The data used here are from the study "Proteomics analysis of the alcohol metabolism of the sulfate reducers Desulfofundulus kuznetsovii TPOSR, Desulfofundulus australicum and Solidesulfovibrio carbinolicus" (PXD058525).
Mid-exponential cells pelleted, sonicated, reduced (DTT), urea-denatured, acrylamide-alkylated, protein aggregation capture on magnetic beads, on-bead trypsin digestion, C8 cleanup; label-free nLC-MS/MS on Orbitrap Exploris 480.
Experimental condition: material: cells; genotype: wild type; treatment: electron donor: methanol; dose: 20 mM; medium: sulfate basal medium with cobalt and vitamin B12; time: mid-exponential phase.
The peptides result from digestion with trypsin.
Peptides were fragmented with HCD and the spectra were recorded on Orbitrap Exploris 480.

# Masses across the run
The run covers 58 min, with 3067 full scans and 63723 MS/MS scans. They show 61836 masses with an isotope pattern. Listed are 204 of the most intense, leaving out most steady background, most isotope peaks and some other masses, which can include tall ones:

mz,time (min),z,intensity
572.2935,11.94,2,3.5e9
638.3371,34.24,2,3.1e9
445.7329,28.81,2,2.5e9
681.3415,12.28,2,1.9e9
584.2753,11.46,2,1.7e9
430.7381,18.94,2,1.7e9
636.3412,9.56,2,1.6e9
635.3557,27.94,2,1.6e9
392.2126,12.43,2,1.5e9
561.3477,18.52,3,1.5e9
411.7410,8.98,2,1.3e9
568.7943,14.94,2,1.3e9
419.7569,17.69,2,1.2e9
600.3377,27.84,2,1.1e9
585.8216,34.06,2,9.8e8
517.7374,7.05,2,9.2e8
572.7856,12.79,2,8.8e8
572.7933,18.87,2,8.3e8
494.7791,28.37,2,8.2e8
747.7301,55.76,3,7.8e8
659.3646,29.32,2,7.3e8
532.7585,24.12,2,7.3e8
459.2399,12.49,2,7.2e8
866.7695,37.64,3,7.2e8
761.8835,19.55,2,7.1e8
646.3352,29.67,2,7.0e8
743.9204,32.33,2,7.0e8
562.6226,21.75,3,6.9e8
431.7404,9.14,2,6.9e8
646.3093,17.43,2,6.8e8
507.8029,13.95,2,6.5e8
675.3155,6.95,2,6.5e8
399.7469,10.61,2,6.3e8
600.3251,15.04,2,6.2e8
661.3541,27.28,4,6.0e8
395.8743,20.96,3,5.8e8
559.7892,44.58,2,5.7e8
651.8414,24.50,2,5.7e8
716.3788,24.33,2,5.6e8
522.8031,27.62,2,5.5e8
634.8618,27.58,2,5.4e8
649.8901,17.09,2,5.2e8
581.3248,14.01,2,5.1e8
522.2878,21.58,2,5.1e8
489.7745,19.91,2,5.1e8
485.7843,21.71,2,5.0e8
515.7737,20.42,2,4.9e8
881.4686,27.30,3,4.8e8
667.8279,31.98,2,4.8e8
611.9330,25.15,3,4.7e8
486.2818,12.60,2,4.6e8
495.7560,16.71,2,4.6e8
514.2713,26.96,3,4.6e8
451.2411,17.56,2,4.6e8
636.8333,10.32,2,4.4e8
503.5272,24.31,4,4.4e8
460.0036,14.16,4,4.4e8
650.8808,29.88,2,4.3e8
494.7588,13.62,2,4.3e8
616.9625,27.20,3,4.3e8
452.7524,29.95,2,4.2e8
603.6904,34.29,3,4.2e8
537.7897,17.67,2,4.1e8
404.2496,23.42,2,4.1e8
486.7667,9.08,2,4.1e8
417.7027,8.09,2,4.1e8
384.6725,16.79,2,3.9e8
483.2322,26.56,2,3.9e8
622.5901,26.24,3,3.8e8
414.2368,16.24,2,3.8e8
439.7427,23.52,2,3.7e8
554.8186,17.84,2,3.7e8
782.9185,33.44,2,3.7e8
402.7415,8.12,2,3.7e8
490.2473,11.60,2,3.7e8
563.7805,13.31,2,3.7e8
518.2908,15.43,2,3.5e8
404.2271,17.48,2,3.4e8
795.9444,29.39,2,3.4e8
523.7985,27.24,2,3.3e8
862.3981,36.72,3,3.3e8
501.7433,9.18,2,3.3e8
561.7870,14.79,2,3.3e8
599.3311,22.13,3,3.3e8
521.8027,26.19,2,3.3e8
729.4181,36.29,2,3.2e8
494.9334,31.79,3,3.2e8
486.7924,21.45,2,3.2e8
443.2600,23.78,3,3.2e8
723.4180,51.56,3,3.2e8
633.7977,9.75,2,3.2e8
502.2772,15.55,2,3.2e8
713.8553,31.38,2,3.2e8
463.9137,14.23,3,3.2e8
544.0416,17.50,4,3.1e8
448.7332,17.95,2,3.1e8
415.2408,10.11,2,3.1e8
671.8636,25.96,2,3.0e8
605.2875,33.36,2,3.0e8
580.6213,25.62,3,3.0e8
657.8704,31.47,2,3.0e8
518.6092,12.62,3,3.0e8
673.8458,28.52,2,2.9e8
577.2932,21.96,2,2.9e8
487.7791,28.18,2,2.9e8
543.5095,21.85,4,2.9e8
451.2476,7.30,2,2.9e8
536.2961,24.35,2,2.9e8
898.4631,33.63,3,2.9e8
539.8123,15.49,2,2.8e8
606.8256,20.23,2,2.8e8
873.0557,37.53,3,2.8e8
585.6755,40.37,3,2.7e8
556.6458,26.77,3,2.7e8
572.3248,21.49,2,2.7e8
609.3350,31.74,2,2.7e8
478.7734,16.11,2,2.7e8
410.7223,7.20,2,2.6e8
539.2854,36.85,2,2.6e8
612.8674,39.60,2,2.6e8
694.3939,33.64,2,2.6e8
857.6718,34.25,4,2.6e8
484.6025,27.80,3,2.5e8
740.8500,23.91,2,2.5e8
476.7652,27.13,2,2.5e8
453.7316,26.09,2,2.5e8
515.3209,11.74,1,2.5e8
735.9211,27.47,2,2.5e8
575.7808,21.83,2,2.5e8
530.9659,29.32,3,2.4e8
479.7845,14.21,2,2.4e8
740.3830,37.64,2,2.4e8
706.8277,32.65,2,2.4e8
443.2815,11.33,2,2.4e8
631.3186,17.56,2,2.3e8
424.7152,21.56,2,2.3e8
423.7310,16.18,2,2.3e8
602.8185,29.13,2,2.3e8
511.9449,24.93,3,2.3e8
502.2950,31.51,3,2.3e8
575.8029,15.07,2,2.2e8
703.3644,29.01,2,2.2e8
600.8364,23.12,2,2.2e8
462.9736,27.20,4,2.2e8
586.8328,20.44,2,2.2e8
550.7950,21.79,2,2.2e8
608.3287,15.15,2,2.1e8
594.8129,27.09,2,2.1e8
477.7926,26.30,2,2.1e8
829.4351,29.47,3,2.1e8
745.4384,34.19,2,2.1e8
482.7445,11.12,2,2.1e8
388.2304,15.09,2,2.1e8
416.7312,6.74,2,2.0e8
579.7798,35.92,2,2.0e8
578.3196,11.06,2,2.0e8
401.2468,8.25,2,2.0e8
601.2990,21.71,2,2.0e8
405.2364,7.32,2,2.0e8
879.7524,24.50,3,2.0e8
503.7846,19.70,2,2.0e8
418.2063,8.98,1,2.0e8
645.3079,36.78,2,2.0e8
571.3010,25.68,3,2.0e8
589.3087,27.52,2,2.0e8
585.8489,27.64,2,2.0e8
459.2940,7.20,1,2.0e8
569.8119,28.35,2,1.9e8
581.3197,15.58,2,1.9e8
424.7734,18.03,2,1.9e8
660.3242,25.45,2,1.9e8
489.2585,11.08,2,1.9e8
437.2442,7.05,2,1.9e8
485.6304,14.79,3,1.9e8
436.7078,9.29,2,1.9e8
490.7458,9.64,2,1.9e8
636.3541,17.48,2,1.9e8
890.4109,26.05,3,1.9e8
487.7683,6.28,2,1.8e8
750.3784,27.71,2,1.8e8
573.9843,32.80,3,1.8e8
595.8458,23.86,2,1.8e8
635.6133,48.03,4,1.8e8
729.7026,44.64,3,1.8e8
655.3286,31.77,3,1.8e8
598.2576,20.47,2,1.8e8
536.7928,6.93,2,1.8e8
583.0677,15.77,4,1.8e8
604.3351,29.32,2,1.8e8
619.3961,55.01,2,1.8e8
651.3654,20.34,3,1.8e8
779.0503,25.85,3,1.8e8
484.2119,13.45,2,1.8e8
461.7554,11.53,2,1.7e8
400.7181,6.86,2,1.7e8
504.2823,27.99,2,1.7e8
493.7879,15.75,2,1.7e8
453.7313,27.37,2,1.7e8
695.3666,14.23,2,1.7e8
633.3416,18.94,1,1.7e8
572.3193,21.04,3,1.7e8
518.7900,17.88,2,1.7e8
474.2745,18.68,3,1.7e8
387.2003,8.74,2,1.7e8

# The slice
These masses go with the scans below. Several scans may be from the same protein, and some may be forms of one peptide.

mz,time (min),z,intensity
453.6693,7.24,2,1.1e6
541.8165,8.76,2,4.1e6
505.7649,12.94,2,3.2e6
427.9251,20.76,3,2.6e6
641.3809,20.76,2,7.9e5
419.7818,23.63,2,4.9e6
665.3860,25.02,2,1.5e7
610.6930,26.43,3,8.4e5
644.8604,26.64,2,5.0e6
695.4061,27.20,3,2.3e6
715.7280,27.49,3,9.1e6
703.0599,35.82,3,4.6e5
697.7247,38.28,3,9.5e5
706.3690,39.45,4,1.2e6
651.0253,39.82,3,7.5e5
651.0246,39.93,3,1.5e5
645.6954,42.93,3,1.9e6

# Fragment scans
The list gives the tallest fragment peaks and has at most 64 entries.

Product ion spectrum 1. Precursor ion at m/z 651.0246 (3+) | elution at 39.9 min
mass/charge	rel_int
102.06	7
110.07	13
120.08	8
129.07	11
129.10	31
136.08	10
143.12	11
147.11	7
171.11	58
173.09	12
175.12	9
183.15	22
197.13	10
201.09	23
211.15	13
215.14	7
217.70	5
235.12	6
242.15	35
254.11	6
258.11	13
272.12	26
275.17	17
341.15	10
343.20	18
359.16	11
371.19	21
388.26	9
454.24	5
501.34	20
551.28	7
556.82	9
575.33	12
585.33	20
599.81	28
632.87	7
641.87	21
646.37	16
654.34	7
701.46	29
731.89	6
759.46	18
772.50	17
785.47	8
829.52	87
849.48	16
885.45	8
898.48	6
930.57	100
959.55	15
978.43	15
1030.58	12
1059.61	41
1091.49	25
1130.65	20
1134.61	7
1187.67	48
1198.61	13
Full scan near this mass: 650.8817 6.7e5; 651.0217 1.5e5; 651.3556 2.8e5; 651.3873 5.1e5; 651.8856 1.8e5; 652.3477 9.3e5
Labelled peaks: {"y1": 175.12, "y7": 849.48, "y9(2+)": 551.28, "y10": 1198.61, "y10(2+)": 599.81, "b3": 272.12, "b4": 371.19, "y5-CH4SO": 575.33, "y7-CH4SO": 785.47, "y10-CH4SO": 1134.61, "b3-H2O": 254.11, "a2": 129.10, "a4": 343.20, "immonium H": 110.07, "immonium F": 120.08}
Ranking: {"GVDVLGIVPHDPIM[+15.9949]FAVR": "strong, 90%"}
Looks chimeric with: IGAETGASILLGAK/2 at m/z 650.88, with y1 147.11, b2 171.11, b3 242.15, y3 275.17, y4 388.26, y5 501.34, y8 772.50, y9 829.52, y10 930.57, y11 1059.61, y12 1130.65, y13 1187.67

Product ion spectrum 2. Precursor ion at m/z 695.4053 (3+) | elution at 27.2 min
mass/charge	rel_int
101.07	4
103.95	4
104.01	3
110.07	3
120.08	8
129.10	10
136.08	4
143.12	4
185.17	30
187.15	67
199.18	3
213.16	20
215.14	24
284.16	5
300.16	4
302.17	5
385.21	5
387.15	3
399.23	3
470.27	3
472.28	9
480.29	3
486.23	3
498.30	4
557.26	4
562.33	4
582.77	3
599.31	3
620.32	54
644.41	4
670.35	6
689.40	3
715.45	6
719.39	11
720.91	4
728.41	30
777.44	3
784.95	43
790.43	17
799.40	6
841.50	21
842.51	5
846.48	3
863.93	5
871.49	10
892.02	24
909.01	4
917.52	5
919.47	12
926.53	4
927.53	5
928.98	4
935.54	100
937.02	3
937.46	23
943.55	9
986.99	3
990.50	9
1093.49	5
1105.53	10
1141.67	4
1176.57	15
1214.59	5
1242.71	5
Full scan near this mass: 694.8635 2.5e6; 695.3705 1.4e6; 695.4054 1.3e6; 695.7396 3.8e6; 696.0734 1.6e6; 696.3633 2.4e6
Labelled peaks: {"y5": 644.41, "y6": 715.45, "y8": 943.55, "y8(2+)": 472.28, "y13(2+)": 728.41, "y14(2+)": 784.95, "y15(2+)": 841.50, "y16(2+)": 892.02, "y17(2+)": 935.54, "b2": 215.14, "b3": 302.17, "b8": 842.51, "b11": 1141.67, "b14(2+)": 720.91, "y1-H2O": 129.10, "b3-H2O": 284.16, "b4-H2O": 385.21, "b5-H2O": 498.30, "b11-H2O(2+)": 562.33, "a2": 187.15, "p-H2O(3+)": 689.40, "internal-PTT": 300.16}
Ranking: {"TLSTLIGRPTTPMAEVIRK": "very strong, 99%"}
Looks chimeric with: VLADAEAVPGFSGR/2 at m/z 694.87, with b2 213.16, b4 399.23, b5 470.27, b6 599.31, y6 620.32, b7 670.35, y7 719.39, y8 790.43, y9 919.47, y10 990.50, y11 1105.53, y12 1176.57

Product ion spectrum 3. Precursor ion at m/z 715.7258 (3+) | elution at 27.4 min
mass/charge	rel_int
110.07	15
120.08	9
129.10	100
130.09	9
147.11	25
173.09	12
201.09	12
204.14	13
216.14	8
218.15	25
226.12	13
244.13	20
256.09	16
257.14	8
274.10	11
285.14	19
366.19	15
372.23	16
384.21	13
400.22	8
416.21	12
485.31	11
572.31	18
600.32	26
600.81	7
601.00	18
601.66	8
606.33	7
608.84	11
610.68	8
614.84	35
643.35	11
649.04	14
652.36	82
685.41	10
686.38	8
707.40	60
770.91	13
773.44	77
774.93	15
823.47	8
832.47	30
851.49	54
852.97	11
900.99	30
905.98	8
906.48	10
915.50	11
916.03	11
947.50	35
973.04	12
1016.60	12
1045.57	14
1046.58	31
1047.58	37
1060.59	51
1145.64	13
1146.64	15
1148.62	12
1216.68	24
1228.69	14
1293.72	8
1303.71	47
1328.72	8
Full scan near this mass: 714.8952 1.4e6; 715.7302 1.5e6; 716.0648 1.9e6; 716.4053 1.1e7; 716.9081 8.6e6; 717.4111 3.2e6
Labelled peaks: {"y1": 147.11, "y2": 218.15, "y7(2+)": 384.21, "y14(2+)": 773.44, "y16(2+)": 851.49, "y18(2+)": 973.04, "y18(3+)": 649.04, "b2": 201.09, "y1-H2O": 129.10, "y1-NH3": 130.09, "b17-H2O(2+)": 905.98, "a2": 173.09, "internal-DKGV": 400.22, "immonium F": 120.08, "b17-H2O(2+) 13C": 906.48}
Ranking: {"AEDKGVPVIVVRDDTFSVAK": "strong, 90%"}
Looks chimeric with: KSGVLDFLRPDGK/2 at m/z 716.41, with y2 204.14, b2 216.14, b4 372.23, y4 416.21, b5 485.31, y5 572.31, y7 832.47, y8 947.50, b9 1016.60, y9 1060.59, y11 1216.68, y12 1303.71

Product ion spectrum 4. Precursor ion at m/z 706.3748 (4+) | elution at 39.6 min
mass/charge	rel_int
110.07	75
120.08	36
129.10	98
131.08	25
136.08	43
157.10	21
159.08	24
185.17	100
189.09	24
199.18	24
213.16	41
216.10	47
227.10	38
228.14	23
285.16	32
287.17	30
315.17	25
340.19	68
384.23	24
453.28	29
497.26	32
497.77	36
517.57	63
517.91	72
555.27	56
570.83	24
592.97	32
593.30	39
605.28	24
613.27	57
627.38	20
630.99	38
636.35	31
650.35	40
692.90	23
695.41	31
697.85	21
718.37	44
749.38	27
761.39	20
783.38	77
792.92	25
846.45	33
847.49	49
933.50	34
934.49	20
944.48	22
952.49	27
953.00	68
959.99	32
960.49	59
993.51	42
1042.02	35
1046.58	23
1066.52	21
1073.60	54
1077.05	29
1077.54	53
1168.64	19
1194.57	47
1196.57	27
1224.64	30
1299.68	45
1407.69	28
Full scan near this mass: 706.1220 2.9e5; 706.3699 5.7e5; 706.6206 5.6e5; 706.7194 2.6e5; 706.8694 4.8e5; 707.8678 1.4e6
Labelled peaks: {"y5": 613.27, "y7": 783.38, "y9": 993.51, "y9(2+)": 497.26, "y18(2+)": 959.99, "y20(2+)": 1077.05, "y20(3+)": 718.37, "b2": 159.08, "b3": 216.10, "b4": 315.17, "y10-NH3": 1077.54, "a2": 131.08, "a4": 287.17, "internal-AGV": 228.14, "internal-GVQ": 285.16, "immonium H": 110.07, "immonium Y": 136.08, "y9(2+) 13C": 497.77, "y18(2+) 13C": 960.49}
Ranking: {"SAGVQLLAYTSILHADSTPLGLGDEHR as its M+1 isotope": "strong, 90%"}

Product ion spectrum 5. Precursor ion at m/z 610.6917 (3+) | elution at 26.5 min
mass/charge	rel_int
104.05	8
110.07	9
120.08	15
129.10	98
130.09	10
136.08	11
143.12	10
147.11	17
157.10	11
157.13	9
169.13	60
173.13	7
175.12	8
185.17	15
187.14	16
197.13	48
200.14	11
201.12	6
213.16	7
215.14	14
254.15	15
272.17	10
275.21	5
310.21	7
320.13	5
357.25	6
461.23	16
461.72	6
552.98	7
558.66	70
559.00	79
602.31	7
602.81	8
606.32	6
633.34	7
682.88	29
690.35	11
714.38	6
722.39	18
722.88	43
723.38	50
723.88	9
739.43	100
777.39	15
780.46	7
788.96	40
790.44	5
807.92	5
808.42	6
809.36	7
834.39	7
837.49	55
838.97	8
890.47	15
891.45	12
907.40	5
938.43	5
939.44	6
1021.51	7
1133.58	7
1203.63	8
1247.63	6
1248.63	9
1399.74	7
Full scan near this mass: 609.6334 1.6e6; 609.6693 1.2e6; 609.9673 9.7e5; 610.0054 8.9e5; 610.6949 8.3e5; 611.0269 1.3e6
Labelled peaks: {"y1": 147.11, "y2": 275.21, "y7": 780.46, "y11(2+)": 633.34, "y12(2+)": 682.88, "y13(2+)": 739.43, "y14(2+)": 788.96, "y15(2+)": 837.49, "y15(3+)": 558.66, "b2": 157.10, "b3": 254.15, "y1-NH3": 130.09, "a2": 129.10, "internal-PVI": 310.21, "immonium F": 120.08, "y15(3+) 13C": 559.00}
Ranking: {"GVPVIVVRDDTFSVAKK": "very strong, 99%"}

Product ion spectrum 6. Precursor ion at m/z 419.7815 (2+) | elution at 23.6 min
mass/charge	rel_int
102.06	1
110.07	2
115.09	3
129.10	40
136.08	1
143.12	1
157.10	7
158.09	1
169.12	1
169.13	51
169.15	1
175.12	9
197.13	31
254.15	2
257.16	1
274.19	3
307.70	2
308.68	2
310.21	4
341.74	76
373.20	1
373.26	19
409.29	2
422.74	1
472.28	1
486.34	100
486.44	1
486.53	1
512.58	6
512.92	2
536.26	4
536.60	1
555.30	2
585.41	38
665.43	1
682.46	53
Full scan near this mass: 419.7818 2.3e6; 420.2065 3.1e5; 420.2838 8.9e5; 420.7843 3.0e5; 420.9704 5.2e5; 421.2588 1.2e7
Compared with scan 5, this peptide measures about 991.50 Da lighter. The peaks in common include that scan's b2 and b3. Moved by the same mass, divided by the ion's charge: that scan's y15(2+) to 341.74 (y6(2+) here).
Labelled peaks: {"y1": 175.12, "y2": 274.19, "y3": 373.26, "y4": 486.34, "y5": 585.41, "y6": 682.46, "y6(2+)": 341.74, "b2": 157.10, "b3": 254.15, "y1-NH3": 158.09, "y2-NH3": 257.16, "y6-NH3": 665.43, "a2": 129.10, "internal-VP-CO": 169.13, "internal-VP": 197.13, "internal-PVI": 310.21}
Ranking: {"GVPVIVVR": "very strong, 99%"}

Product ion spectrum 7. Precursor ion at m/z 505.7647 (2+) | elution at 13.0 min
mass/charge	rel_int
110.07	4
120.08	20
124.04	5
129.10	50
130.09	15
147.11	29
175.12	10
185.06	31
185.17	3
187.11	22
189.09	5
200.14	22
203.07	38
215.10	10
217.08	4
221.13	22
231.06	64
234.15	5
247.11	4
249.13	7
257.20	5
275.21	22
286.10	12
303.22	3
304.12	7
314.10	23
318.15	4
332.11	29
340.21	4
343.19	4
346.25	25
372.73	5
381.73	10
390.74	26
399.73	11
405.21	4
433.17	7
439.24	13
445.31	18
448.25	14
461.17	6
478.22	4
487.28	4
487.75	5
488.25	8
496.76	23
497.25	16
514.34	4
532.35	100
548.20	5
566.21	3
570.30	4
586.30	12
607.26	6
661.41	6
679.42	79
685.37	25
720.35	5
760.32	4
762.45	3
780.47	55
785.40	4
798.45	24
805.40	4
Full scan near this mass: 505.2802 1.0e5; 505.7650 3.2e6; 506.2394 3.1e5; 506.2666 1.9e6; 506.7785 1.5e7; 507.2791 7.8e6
Compared with scan 5, this peptide measures about 819.54 Da lighter. The peaks in common include that scan's y1, y2 and y7.
Labelled peaks: {"y1": 147.11, "y2": 275.21, "y3": 346.25, "y4": 445.31, "y5": 532.35, "y6": 679.42, "y6(2+)": 340.21, "y7": 780.47, "y7(2+)": 390.74, "y8(2+)": 448.25, "b2": 231.06, "b3": 332.11, "b5": 566.21, "y1-H2O": 129.10, "y1-NH3": 130.09, "y2-H2O": 257.20, "y5-H2O": 514.34, "y6-H2O": 661.41, "y7-H2O": 762.45, "y7-H2O(2+)": 381.73, "y8-H2O(2+)": 439.24, "b3-H2O": 314.10, "b4-H2O": 461.17, "a2": 203.07, "a3": 304.12, "p-H2O(2+)": 496.76, "p-NH3(2+)": 497.25, "internal-SV": 187.11, "internal-DT-CO": 189.09, "internal-AK": 200.14, "internal-DT": 217.08, "internal-TF-CO": 221.13, "internal-TF": 249.13, "internal-FSVA": 405.21, "immonium F": 120.08}
Ranking: {"DDTFSVAKK": "very strong, 99%"}

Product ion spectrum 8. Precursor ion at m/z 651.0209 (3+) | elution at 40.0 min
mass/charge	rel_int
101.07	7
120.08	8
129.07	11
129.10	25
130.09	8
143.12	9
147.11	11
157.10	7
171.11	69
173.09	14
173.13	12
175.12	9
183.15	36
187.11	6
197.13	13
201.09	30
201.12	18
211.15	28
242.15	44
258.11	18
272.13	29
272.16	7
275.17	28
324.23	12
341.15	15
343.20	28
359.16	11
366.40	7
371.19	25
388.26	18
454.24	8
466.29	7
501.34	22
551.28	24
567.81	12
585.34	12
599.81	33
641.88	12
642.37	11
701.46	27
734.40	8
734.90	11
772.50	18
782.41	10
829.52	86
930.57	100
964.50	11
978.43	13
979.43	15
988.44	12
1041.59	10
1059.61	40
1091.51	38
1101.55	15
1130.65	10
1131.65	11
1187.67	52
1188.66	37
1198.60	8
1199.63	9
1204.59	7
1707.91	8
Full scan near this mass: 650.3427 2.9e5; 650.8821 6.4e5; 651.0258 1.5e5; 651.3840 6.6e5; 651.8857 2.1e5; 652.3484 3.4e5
The same precursor as scan 1 and at about the same time. Recurring here: that scan's b3, b4, y1, y9(2+), y10 and y10(2+).
Labelled peaks: {"y1": 175.12, "y8": 964.50, "y9": 1101.55, "y9(2+)": 551.28, "y10": 1198.60, "y10(2+)": 599.81, "y13(2+)": 734.40, "b2": 157.10, "b3": 272.13, "b4": 371.19, "b12": 1199.63, "y10-CH4SO(2+)": 567.81, "y14-NH3(2+)": 782.41, "a2": 129.10, "a4": 343.20, "immonium F": 120.08, "y13(2+) 13C": 734.90}
Ranking: {"GVDVLGIVPHDPIM[+15.9949]FAVR": "very strong, 99%"}
Looks chimeric with: IGAETGASILLGAK/2 at m/z 650.88, with y1 147.11, b2 171.11, b3 242.15, y3 275.17, y4 388.26, y5 501.34, y7 701.46, y8 772.50, y9 829.52, y10 930.57, y11 1059.61, y12 1130.65, y13 1187.67

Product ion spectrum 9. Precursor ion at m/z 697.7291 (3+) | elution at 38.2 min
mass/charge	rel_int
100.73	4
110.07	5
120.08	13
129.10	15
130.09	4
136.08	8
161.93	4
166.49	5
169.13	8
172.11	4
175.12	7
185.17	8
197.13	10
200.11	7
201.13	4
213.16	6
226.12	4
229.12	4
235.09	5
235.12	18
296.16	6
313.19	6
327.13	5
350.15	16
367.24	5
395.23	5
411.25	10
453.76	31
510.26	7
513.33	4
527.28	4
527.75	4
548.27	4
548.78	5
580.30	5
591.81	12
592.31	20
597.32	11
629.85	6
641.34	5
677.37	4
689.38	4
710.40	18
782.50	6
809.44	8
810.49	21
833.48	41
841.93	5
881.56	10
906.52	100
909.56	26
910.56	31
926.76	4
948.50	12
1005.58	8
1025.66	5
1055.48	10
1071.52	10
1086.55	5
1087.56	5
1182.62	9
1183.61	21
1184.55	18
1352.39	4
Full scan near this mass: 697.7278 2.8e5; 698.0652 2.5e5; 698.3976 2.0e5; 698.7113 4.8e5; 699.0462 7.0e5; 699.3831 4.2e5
Labelled peaks: {"y1": 175.12, "y7": 833.48, "y8": 948.50, "y10": 1182.62, "y10(2+)": 591.81, "y11(2+)": 641.34, "b8": 810.49, "b9": 909.56, "b12(2+)": 629.85, "y12-NH3(2+)": 689.38, "a8": 782.50, "a9": 881.56, "internal-PHD": 350.15, "internal-GIVP": 367.24, "immonium H": 110.07, "immonium F": 120.08}
Ranking: {"RGVDVLGIVPHDPIMFAVR": "strong, 90%"}

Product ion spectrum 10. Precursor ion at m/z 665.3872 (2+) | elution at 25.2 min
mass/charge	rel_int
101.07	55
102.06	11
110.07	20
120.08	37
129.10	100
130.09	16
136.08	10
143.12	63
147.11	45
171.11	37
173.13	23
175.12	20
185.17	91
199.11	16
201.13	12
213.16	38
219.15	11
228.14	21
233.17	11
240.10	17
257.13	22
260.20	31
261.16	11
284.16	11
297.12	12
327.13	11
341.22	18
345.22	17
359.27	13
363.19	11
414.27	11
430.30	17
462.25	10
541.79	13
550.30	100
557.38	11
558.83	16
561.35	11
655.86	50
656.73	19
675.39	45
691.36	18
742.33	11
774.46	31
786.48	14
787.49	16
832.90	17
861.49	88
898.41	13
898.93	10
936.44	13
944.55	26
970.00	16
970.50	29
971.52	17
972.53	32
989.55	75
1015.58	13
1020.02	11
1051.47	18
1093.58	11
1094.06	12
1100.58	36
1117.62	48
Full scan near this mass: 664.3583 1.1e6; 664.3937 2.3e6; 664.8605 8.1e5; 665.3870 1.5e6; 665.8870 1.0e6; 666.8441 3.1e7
Labelled peaks: {"y1": 147.11, "y2": 260.20, "y3": 359.27, "y4": 430.30, "y5": 561.35, "y6": 675.39, "y7": 774.46, "y8": 861.49, "y9": 989.55, "y10": 1117.62, "b2": 213.16, "b3": 341.22, "b9": 971.52, "y1-H2O": 129.10, "y1-NH3": 130.09, "y9-NH3": 972.53, "y10-NH3": 1100.58, "y10-H2O(2+)": 550.30, "a2": 185.17, "internal-AV-CO": 143.12, "internal-AV": 171.11, "internal-VQ": 228.14, "internal-QQ": 257.13, "immonium Q": 101.07}
Ranking: {"IVQQSVNMAVLK": "very strong, 99%"}

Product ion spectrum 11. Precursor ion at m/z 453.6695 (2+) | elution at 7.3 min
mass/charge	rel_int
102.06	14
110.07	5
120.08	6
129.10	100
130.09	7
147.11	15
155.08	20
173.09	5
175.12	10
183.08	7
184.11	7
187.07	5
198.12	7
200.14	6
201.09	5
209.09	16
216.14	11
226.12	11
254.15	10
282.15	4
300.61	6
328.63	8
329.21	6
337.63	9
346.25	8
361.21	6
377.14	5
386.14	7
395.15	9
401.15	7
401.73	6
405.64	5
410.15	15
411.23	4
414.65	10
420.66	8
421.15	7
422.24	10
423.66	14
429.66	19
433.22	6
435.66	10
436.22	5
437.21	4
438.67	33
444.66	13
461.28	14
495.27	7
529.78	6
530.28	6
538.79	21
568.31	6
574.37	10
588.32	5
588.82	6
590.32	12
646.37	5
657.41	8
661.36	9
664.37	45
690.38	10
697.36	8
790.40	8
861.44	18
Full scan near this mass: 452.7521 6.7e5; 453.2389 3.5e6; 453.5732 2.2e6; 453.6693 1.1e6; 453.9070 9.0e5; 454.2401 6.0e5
Labelled peaks: none
Ranking: unidentified

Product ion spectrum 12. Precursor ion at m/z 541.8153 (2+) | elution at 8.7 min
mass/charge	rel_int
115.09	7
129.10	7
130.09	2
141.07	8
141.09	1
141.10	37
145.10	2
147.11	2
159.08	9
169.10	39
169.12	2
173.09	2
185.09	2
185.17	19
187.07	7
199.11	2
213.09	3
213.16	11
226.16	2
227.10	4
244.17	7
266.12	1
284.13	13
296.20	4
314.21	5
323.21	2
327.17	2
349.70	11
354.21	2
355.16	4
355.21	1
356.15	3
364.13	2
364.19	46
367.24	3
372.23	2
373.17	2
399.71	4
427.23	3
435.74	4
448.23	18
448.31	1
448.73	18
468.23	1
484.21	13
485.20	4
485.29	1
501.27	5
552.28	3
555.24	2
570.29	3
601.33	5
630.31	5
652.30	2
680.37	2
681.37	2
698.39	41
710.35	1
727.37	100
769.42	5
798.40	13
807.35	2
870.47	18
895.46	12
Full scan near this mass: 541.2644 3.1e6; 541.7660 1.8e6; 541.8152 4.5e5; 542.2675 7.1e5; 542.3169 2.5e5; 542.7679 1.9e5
Labelled peaks: {"y1": 147.11, "y5": 601.33, "y6": 698.39, "y6(2+)": 349.70, "y7": 769.42, "y8": 870.47, "y8(2+)": 435.74, "b2": 213.16, "b3": 314.21, "y1-H2O": 129.10, "y1-NH3": 130.09, "y6-H2O": 680.37, "y6-NH3": 681.37, "b3-H2O": 296.20, "b4-H2O": 367.24, "a2": 185.17, "internal-PPK": 323.21, "internal-PPKND": 552.28}
Ranking: {"LVTAPPKNDK": "very strong, 99%"}
Looks chimeric with: ADPAPEEQPK/2 at m/z 541.26, with b2 187.07, y2 244.17, b3 284.13, y3 372.23, y4 501.27, y5 630.31, y6 727.37, y7 798.40, y8 895.46

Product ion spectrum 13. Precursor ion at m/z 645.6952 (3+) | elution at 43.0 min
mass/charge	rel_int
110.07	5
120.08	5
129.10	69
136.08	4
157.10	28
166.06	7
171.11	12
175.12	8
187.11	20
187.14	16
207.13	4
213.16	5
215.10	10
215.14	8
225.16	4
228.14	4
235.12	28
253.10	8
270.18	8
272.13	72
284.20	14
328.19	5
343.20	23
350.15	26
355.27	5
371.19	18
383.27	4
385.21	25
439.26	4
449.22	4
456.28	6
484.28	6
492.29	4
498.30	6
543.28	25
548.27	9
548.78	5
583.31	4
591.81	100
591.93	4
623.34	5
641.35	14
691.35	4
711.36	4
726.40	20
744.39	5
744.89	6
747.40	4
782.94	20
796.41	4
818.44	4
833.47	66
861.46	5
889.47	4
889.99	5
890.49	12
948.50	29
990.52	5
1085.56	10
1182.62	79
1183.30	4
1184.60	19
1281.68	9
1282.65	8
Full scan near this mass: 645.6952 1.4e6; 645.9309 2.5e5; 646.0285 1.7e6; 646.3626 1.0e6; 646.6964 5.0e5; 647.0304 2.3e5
Relative to scan 8, this peptide measures about 15.98 Da lighter. Shared peaks include that scan's b2, b3, b4 and y1. Shifted by that mass, divided by the ion's charge: scan 8's y8 to 948.50, y9 to 1085.56, y9(2+) to 543.28, y10 to 1182.62, y10(2+) to 591.81.
Labelled peaks: {"y1": 175.12, "y4": 492.29, "y5": 623.34, "y7": 833.47, "y8": 948.50, "y9": 1085.56, "y9(2+)": 543.28, "y10": 1182.62, "y10(2+)": 591.81, "y11": 1281.68, "y11(2+)": 641.35, "y13(2+)": 726.40, "y14(2+)": 782.94, "y16(2+)": 889.99, "b2": 157.10, "b3": 272.13, "b4": 371.19, "b5": 484.28, "a2": 129.10, "a4": 343.20, "a5": 456.28, "internal-LG": 171.11, "internal-VD-CO": 187.11, "internal-PH-CO": 207.13, "internal-VL": 213.16, "internal-VD": 215.10, "internal-PH": 235.12, "internal-HD": 253.10, "internal-VLG": 270.18, "internal-LGI": 284.20, "internal-DVL": 328.19, "internal-PHD": 350.15, "internal-VLGI": 383.27, "internal-DVLG": 385.21, "internal-VPHD": 449.22, "immonium H": 110.07, "immonium F": 120.08}
Ranking: {"GVDVLGIVPHDPIMFAVR": "very strong, 99%"}

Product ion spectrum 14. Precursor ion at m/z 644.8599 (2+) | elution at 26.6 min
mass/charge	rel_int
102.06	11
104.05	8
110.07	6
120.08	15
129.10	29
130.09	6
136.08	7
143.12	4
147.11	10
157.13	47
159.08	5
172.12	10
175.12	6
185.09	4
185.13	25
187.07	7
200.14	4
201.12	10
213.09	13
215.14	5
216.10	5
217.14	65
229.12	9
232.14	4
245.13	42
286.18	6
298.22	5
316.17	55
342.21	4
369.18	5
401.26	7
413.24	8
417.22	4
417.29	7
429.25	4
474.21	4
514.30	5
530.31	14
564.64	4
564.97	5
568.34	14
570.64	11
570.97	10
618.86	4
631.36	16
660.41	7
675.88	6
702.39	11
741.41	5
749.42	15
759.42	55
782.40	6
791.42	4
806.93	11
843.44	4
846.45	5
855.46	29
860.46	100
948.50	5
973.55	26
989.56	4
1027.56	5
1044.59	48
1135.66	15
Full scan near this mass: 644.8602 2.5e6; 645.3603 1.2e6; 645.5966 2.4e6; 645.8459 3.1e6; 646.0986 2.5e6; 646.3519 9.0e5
Labelled peaks: {"y1": 175.12, "y2": 232.14, "y6": 631.36, "y7": 702.39, "y9": 860.46, "y10": 973.55, "y11": 1044.59, "b2": 245.13, "b3": 316.17, "b4": 429.25, "b5": 530.31, "b8": 759.42, "y9-NH3": 843.44, "y11-NH3": 1027.56, "a2": 217.14, "a4": 401.26, "internal-TG": 159.08, "internal-IT": 215.14, "internal-AIT": 286.18, "immonium M": 104.05}
Ranking: {"MIAITGATGQLGR": "very strong, 99%"}
Looks chimeric with: AILDLSAGEPDFNTPQHIKDAAKK/4 at m/z 645.60, with y1 147.11, b2 185.13, b3 298.22, b4 413.24, y4 417.29, y6 660.41, y10 1135.66

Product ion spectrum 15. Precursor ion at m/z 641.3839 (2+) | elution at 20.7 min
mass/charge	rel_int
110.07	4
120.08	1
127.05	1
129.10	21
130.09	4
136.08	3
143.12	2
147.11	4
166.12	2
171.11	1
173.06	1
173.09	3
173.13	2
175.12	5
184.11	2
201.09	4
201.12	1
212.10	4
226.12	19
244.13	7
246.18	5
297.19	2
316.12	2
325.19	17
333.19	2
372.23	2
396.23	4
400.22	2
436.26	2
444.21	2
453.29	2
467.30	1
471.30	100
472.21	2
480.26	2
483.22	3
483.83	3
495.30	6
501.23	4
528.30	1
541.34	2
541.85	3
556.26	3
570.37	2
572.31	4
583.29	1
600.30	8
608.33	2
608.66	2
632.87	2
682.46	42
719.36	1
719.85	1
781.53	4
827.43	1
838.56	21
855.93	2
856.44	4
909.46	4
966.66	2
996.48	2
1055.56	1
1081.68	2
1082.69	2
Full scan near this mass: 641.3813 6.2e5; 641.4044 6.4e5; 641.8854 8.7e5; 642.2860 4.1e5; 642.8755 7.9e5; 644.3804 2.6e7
Against scan 6, this peptide measures about 443.20 Da heavier. Recurring here: scan 6's y1 and y6. Shifted by that mass: scan 6's b2 to 600.30 (b6 here).
Labelled peaks: {"y1": 175.12, "y6": 682.46, "y7": 781.53, "y8": 838.56, "y9": 966.66, "y9(2+)": 483.83, "y10": 1081.68, "y10(2+)": 541.34, "b2": 201.09, "b3": 316.12, "b4": 444.21, "b5": 501.23, "b6": 600.30, "b5-H2O": 483.22, "a2": 173.09, "a6": 572.31, "p-NH3(2+)": 632.87, "internal-DKGV": 400.22}
Ranking: {"AEDKGVPVIVVR": "very strong, 99%"}

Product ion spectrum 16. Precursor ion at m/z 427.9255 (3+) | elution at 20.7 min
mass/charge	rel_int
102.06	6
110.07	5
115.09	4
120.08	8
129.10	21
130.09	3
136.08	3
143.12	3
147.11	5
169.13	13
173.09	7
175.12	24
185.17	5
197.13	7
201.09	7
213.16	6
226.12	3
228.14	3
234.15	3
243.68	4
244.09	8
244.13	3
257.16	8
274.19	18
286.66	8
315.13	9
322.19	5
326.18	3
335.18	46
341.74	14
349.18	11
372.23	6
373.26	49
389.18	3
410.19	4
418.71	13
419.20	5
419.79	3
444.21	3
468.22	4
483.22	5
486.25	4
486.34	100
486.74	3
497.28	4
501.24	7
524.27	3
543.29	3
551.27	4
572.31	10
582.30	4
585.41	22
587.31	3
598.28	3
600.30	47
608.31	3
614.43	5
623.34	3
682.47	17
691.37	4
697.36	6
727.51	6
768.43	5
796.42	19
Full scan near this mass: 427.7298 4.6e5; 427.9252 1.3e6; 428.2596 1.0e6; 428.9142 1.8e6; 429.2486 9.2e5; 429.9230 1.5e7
The same neutral mass as scan 15, in a different charge state and at about the same time. Recurring here: scan 15's b2, b4, b5, b6, y1 and y6.
Labelled peaks: {"y1": 175.12, "y2": 274.19, "y3": 373.26, "y4": 486.34, "y4(2+)": 243.68, "y5": 585.41, "y6": 682.47, "y6(2+)": 341.74, "b2": 201.09, "b4": 444.21, "b5": 501.24, "b6": 600.30, "b7": 697.36, "b7(2+)": 349.18, "b8": 796.42, "y2-NH3": 257.16, "b5-H2O": 483.22, "b6-H2O": 582.30, "a2": 173.09, "a6": 572.31, "a8": 768.43, "internal-VP-CO": 169.13, "internal-VI-CO": 185.17, "internal-VP": 197.13, "internal-VI": 213.16, "immonium E": 102.06}
Ranking: {"AEDKGVPVIVVR": "very strong, 99%"}

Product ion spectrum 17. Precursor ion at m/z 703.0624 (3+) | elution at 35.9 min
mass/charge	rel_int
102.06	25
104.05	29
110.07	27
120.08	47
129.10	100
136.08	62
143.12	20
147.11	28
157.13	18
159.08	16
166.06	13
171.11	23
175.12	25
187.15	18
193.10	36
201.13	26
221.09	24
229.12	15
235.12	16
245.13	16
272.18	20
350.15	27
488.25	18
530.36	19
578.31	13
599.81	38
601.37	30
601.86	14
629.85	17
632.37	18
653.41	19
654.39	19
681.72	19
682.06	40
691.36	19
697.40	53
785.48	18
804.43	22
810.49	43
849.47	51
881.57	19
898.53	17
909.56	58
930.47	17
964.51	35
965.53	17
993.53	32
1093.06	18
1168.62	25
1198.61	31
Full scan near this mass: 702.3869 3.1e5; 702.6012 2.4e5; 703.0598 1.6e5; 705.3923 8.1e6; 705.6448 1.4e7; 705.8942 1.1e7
Compared with scan 9, the neutral mass is about 16.00 Da heavier. The peaks in common include that scan's b8, b9, b12(2+) and y1. Moved by the same mass, divided by the ion's charge: that scan's y7 to 849.47, y8 to 964.51, y10 to 1198.61, y10(2+) to 599.81.
Labelled peaks: {"y1": 175.12, "y7": 849.47, "y8": 964.51, "y10": 1198.61, "y10(2+)": 599.81, "b7": 697.40, "b8": 810.49, "b9": 909.56, "b12(2+)": 629.85, "a9": 881.57, "p-CH4SO(3+)": 681.72, "internal-PHD": 350.15, "immonium M": 104.05, "immonium H": 110.07, "immonium F": 120.08, "p-CH4SO(3+) 13C": 682.06}
Ranking: {"RGVDVLGIVPHDPIM[+15.9949]FAVR": "strong, 90%"}

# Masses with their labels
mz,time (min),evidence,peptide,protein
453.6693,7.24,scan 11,unlabelled,-
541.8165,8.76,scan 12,LVTAPPKNDK,AAA domain-containing protein (A0A4P6HJQ3)
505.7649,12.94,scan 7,DDTFSVAKK,AAA domain-containing protein (A0A4P6HJQ3)
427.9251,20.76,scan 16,AEDKGVPVIVVR,AAA domain-containing protein (A0A4P6HJQ3)
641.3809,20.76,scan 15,AEDKGVPVIVVR,AAA domain-containing protein (A0A4P6HJQ3)
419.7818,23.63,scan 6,GVPVIVVR,AAA domain-containing protein (A0A4P6HJQ3)
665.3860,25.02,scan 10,IVQQSVNMAVLK,AAA domain-containing protein (A0A4P6HJQ3)
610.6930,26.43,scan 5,GVPVIVVRDDTFSVAKK,AAA domain-containing protein (A0A4P6HJQ3)
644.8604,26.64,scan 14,MIAITGATGQLGR,NAD(P)-dependent oxidoreductase (A0A4P6HK35)
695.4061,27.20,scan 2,TLSTLIGRPTTPMAEVIRK,NAD(P)-dependent oxidoreductase (A0A4P6HK35)
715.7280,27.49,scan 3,AEDKGVPVIVVRDDTFSVAK,AAA domain-containing protein (A0A4P6HJQ3)
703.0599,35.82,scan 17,RGVDVLGIVPHDPIM[+15.9949]FAVR,AAA domain-containing protein (A0A4P6HJQ3)
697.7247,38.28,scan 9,RGVDVLGIVPHDPIMFAVR,AAA domain-containing protein (A0A4P6HJQ3)
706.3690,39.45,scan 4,SAGVQLLAYTSILHADSTPLGLGDEHR as its M+1 isotope,NAD(P)-dependent oxidoreductase (A0A4P6HK35)
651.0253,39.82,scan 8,GVDVLGIVPHDPIM[+15.9949]FAVR,AAA domain-containing protein (A0A4P6HJQ3)
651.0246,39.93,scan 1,GVDVLGIVPHDPIM[+15.9949]FAVR,AAA domain-containing protein (A0A4P6HJQ3)
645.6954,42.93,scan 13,GVDVLGIVPHDPIMFAVR,AAA domain-containing protein (A0A4P6HJQ3)

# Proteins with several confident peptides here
- Scans 1, 3, 5, 6, 7, 8, 9, 10, 12, 13, 15, 16 and 17: 9 peptides of AAA domain-containing protein (C3Y92_09495, A0A4P6HJQ3, Solidesulfovibrio carbinolicus). These scans cover residues 193-211, 223-232, 296-316 and 338-349 of its 354 residues.
- Scans 2, 4 and 14: 3 peptides of NAD(P)-dependent oxidoreductase (C3Y92_02670, A0A4P6HK35, Solidesulfovibrio carbinolicus). These scans cover residues 1-13, 93-119 and 262-280 of its 284 residues.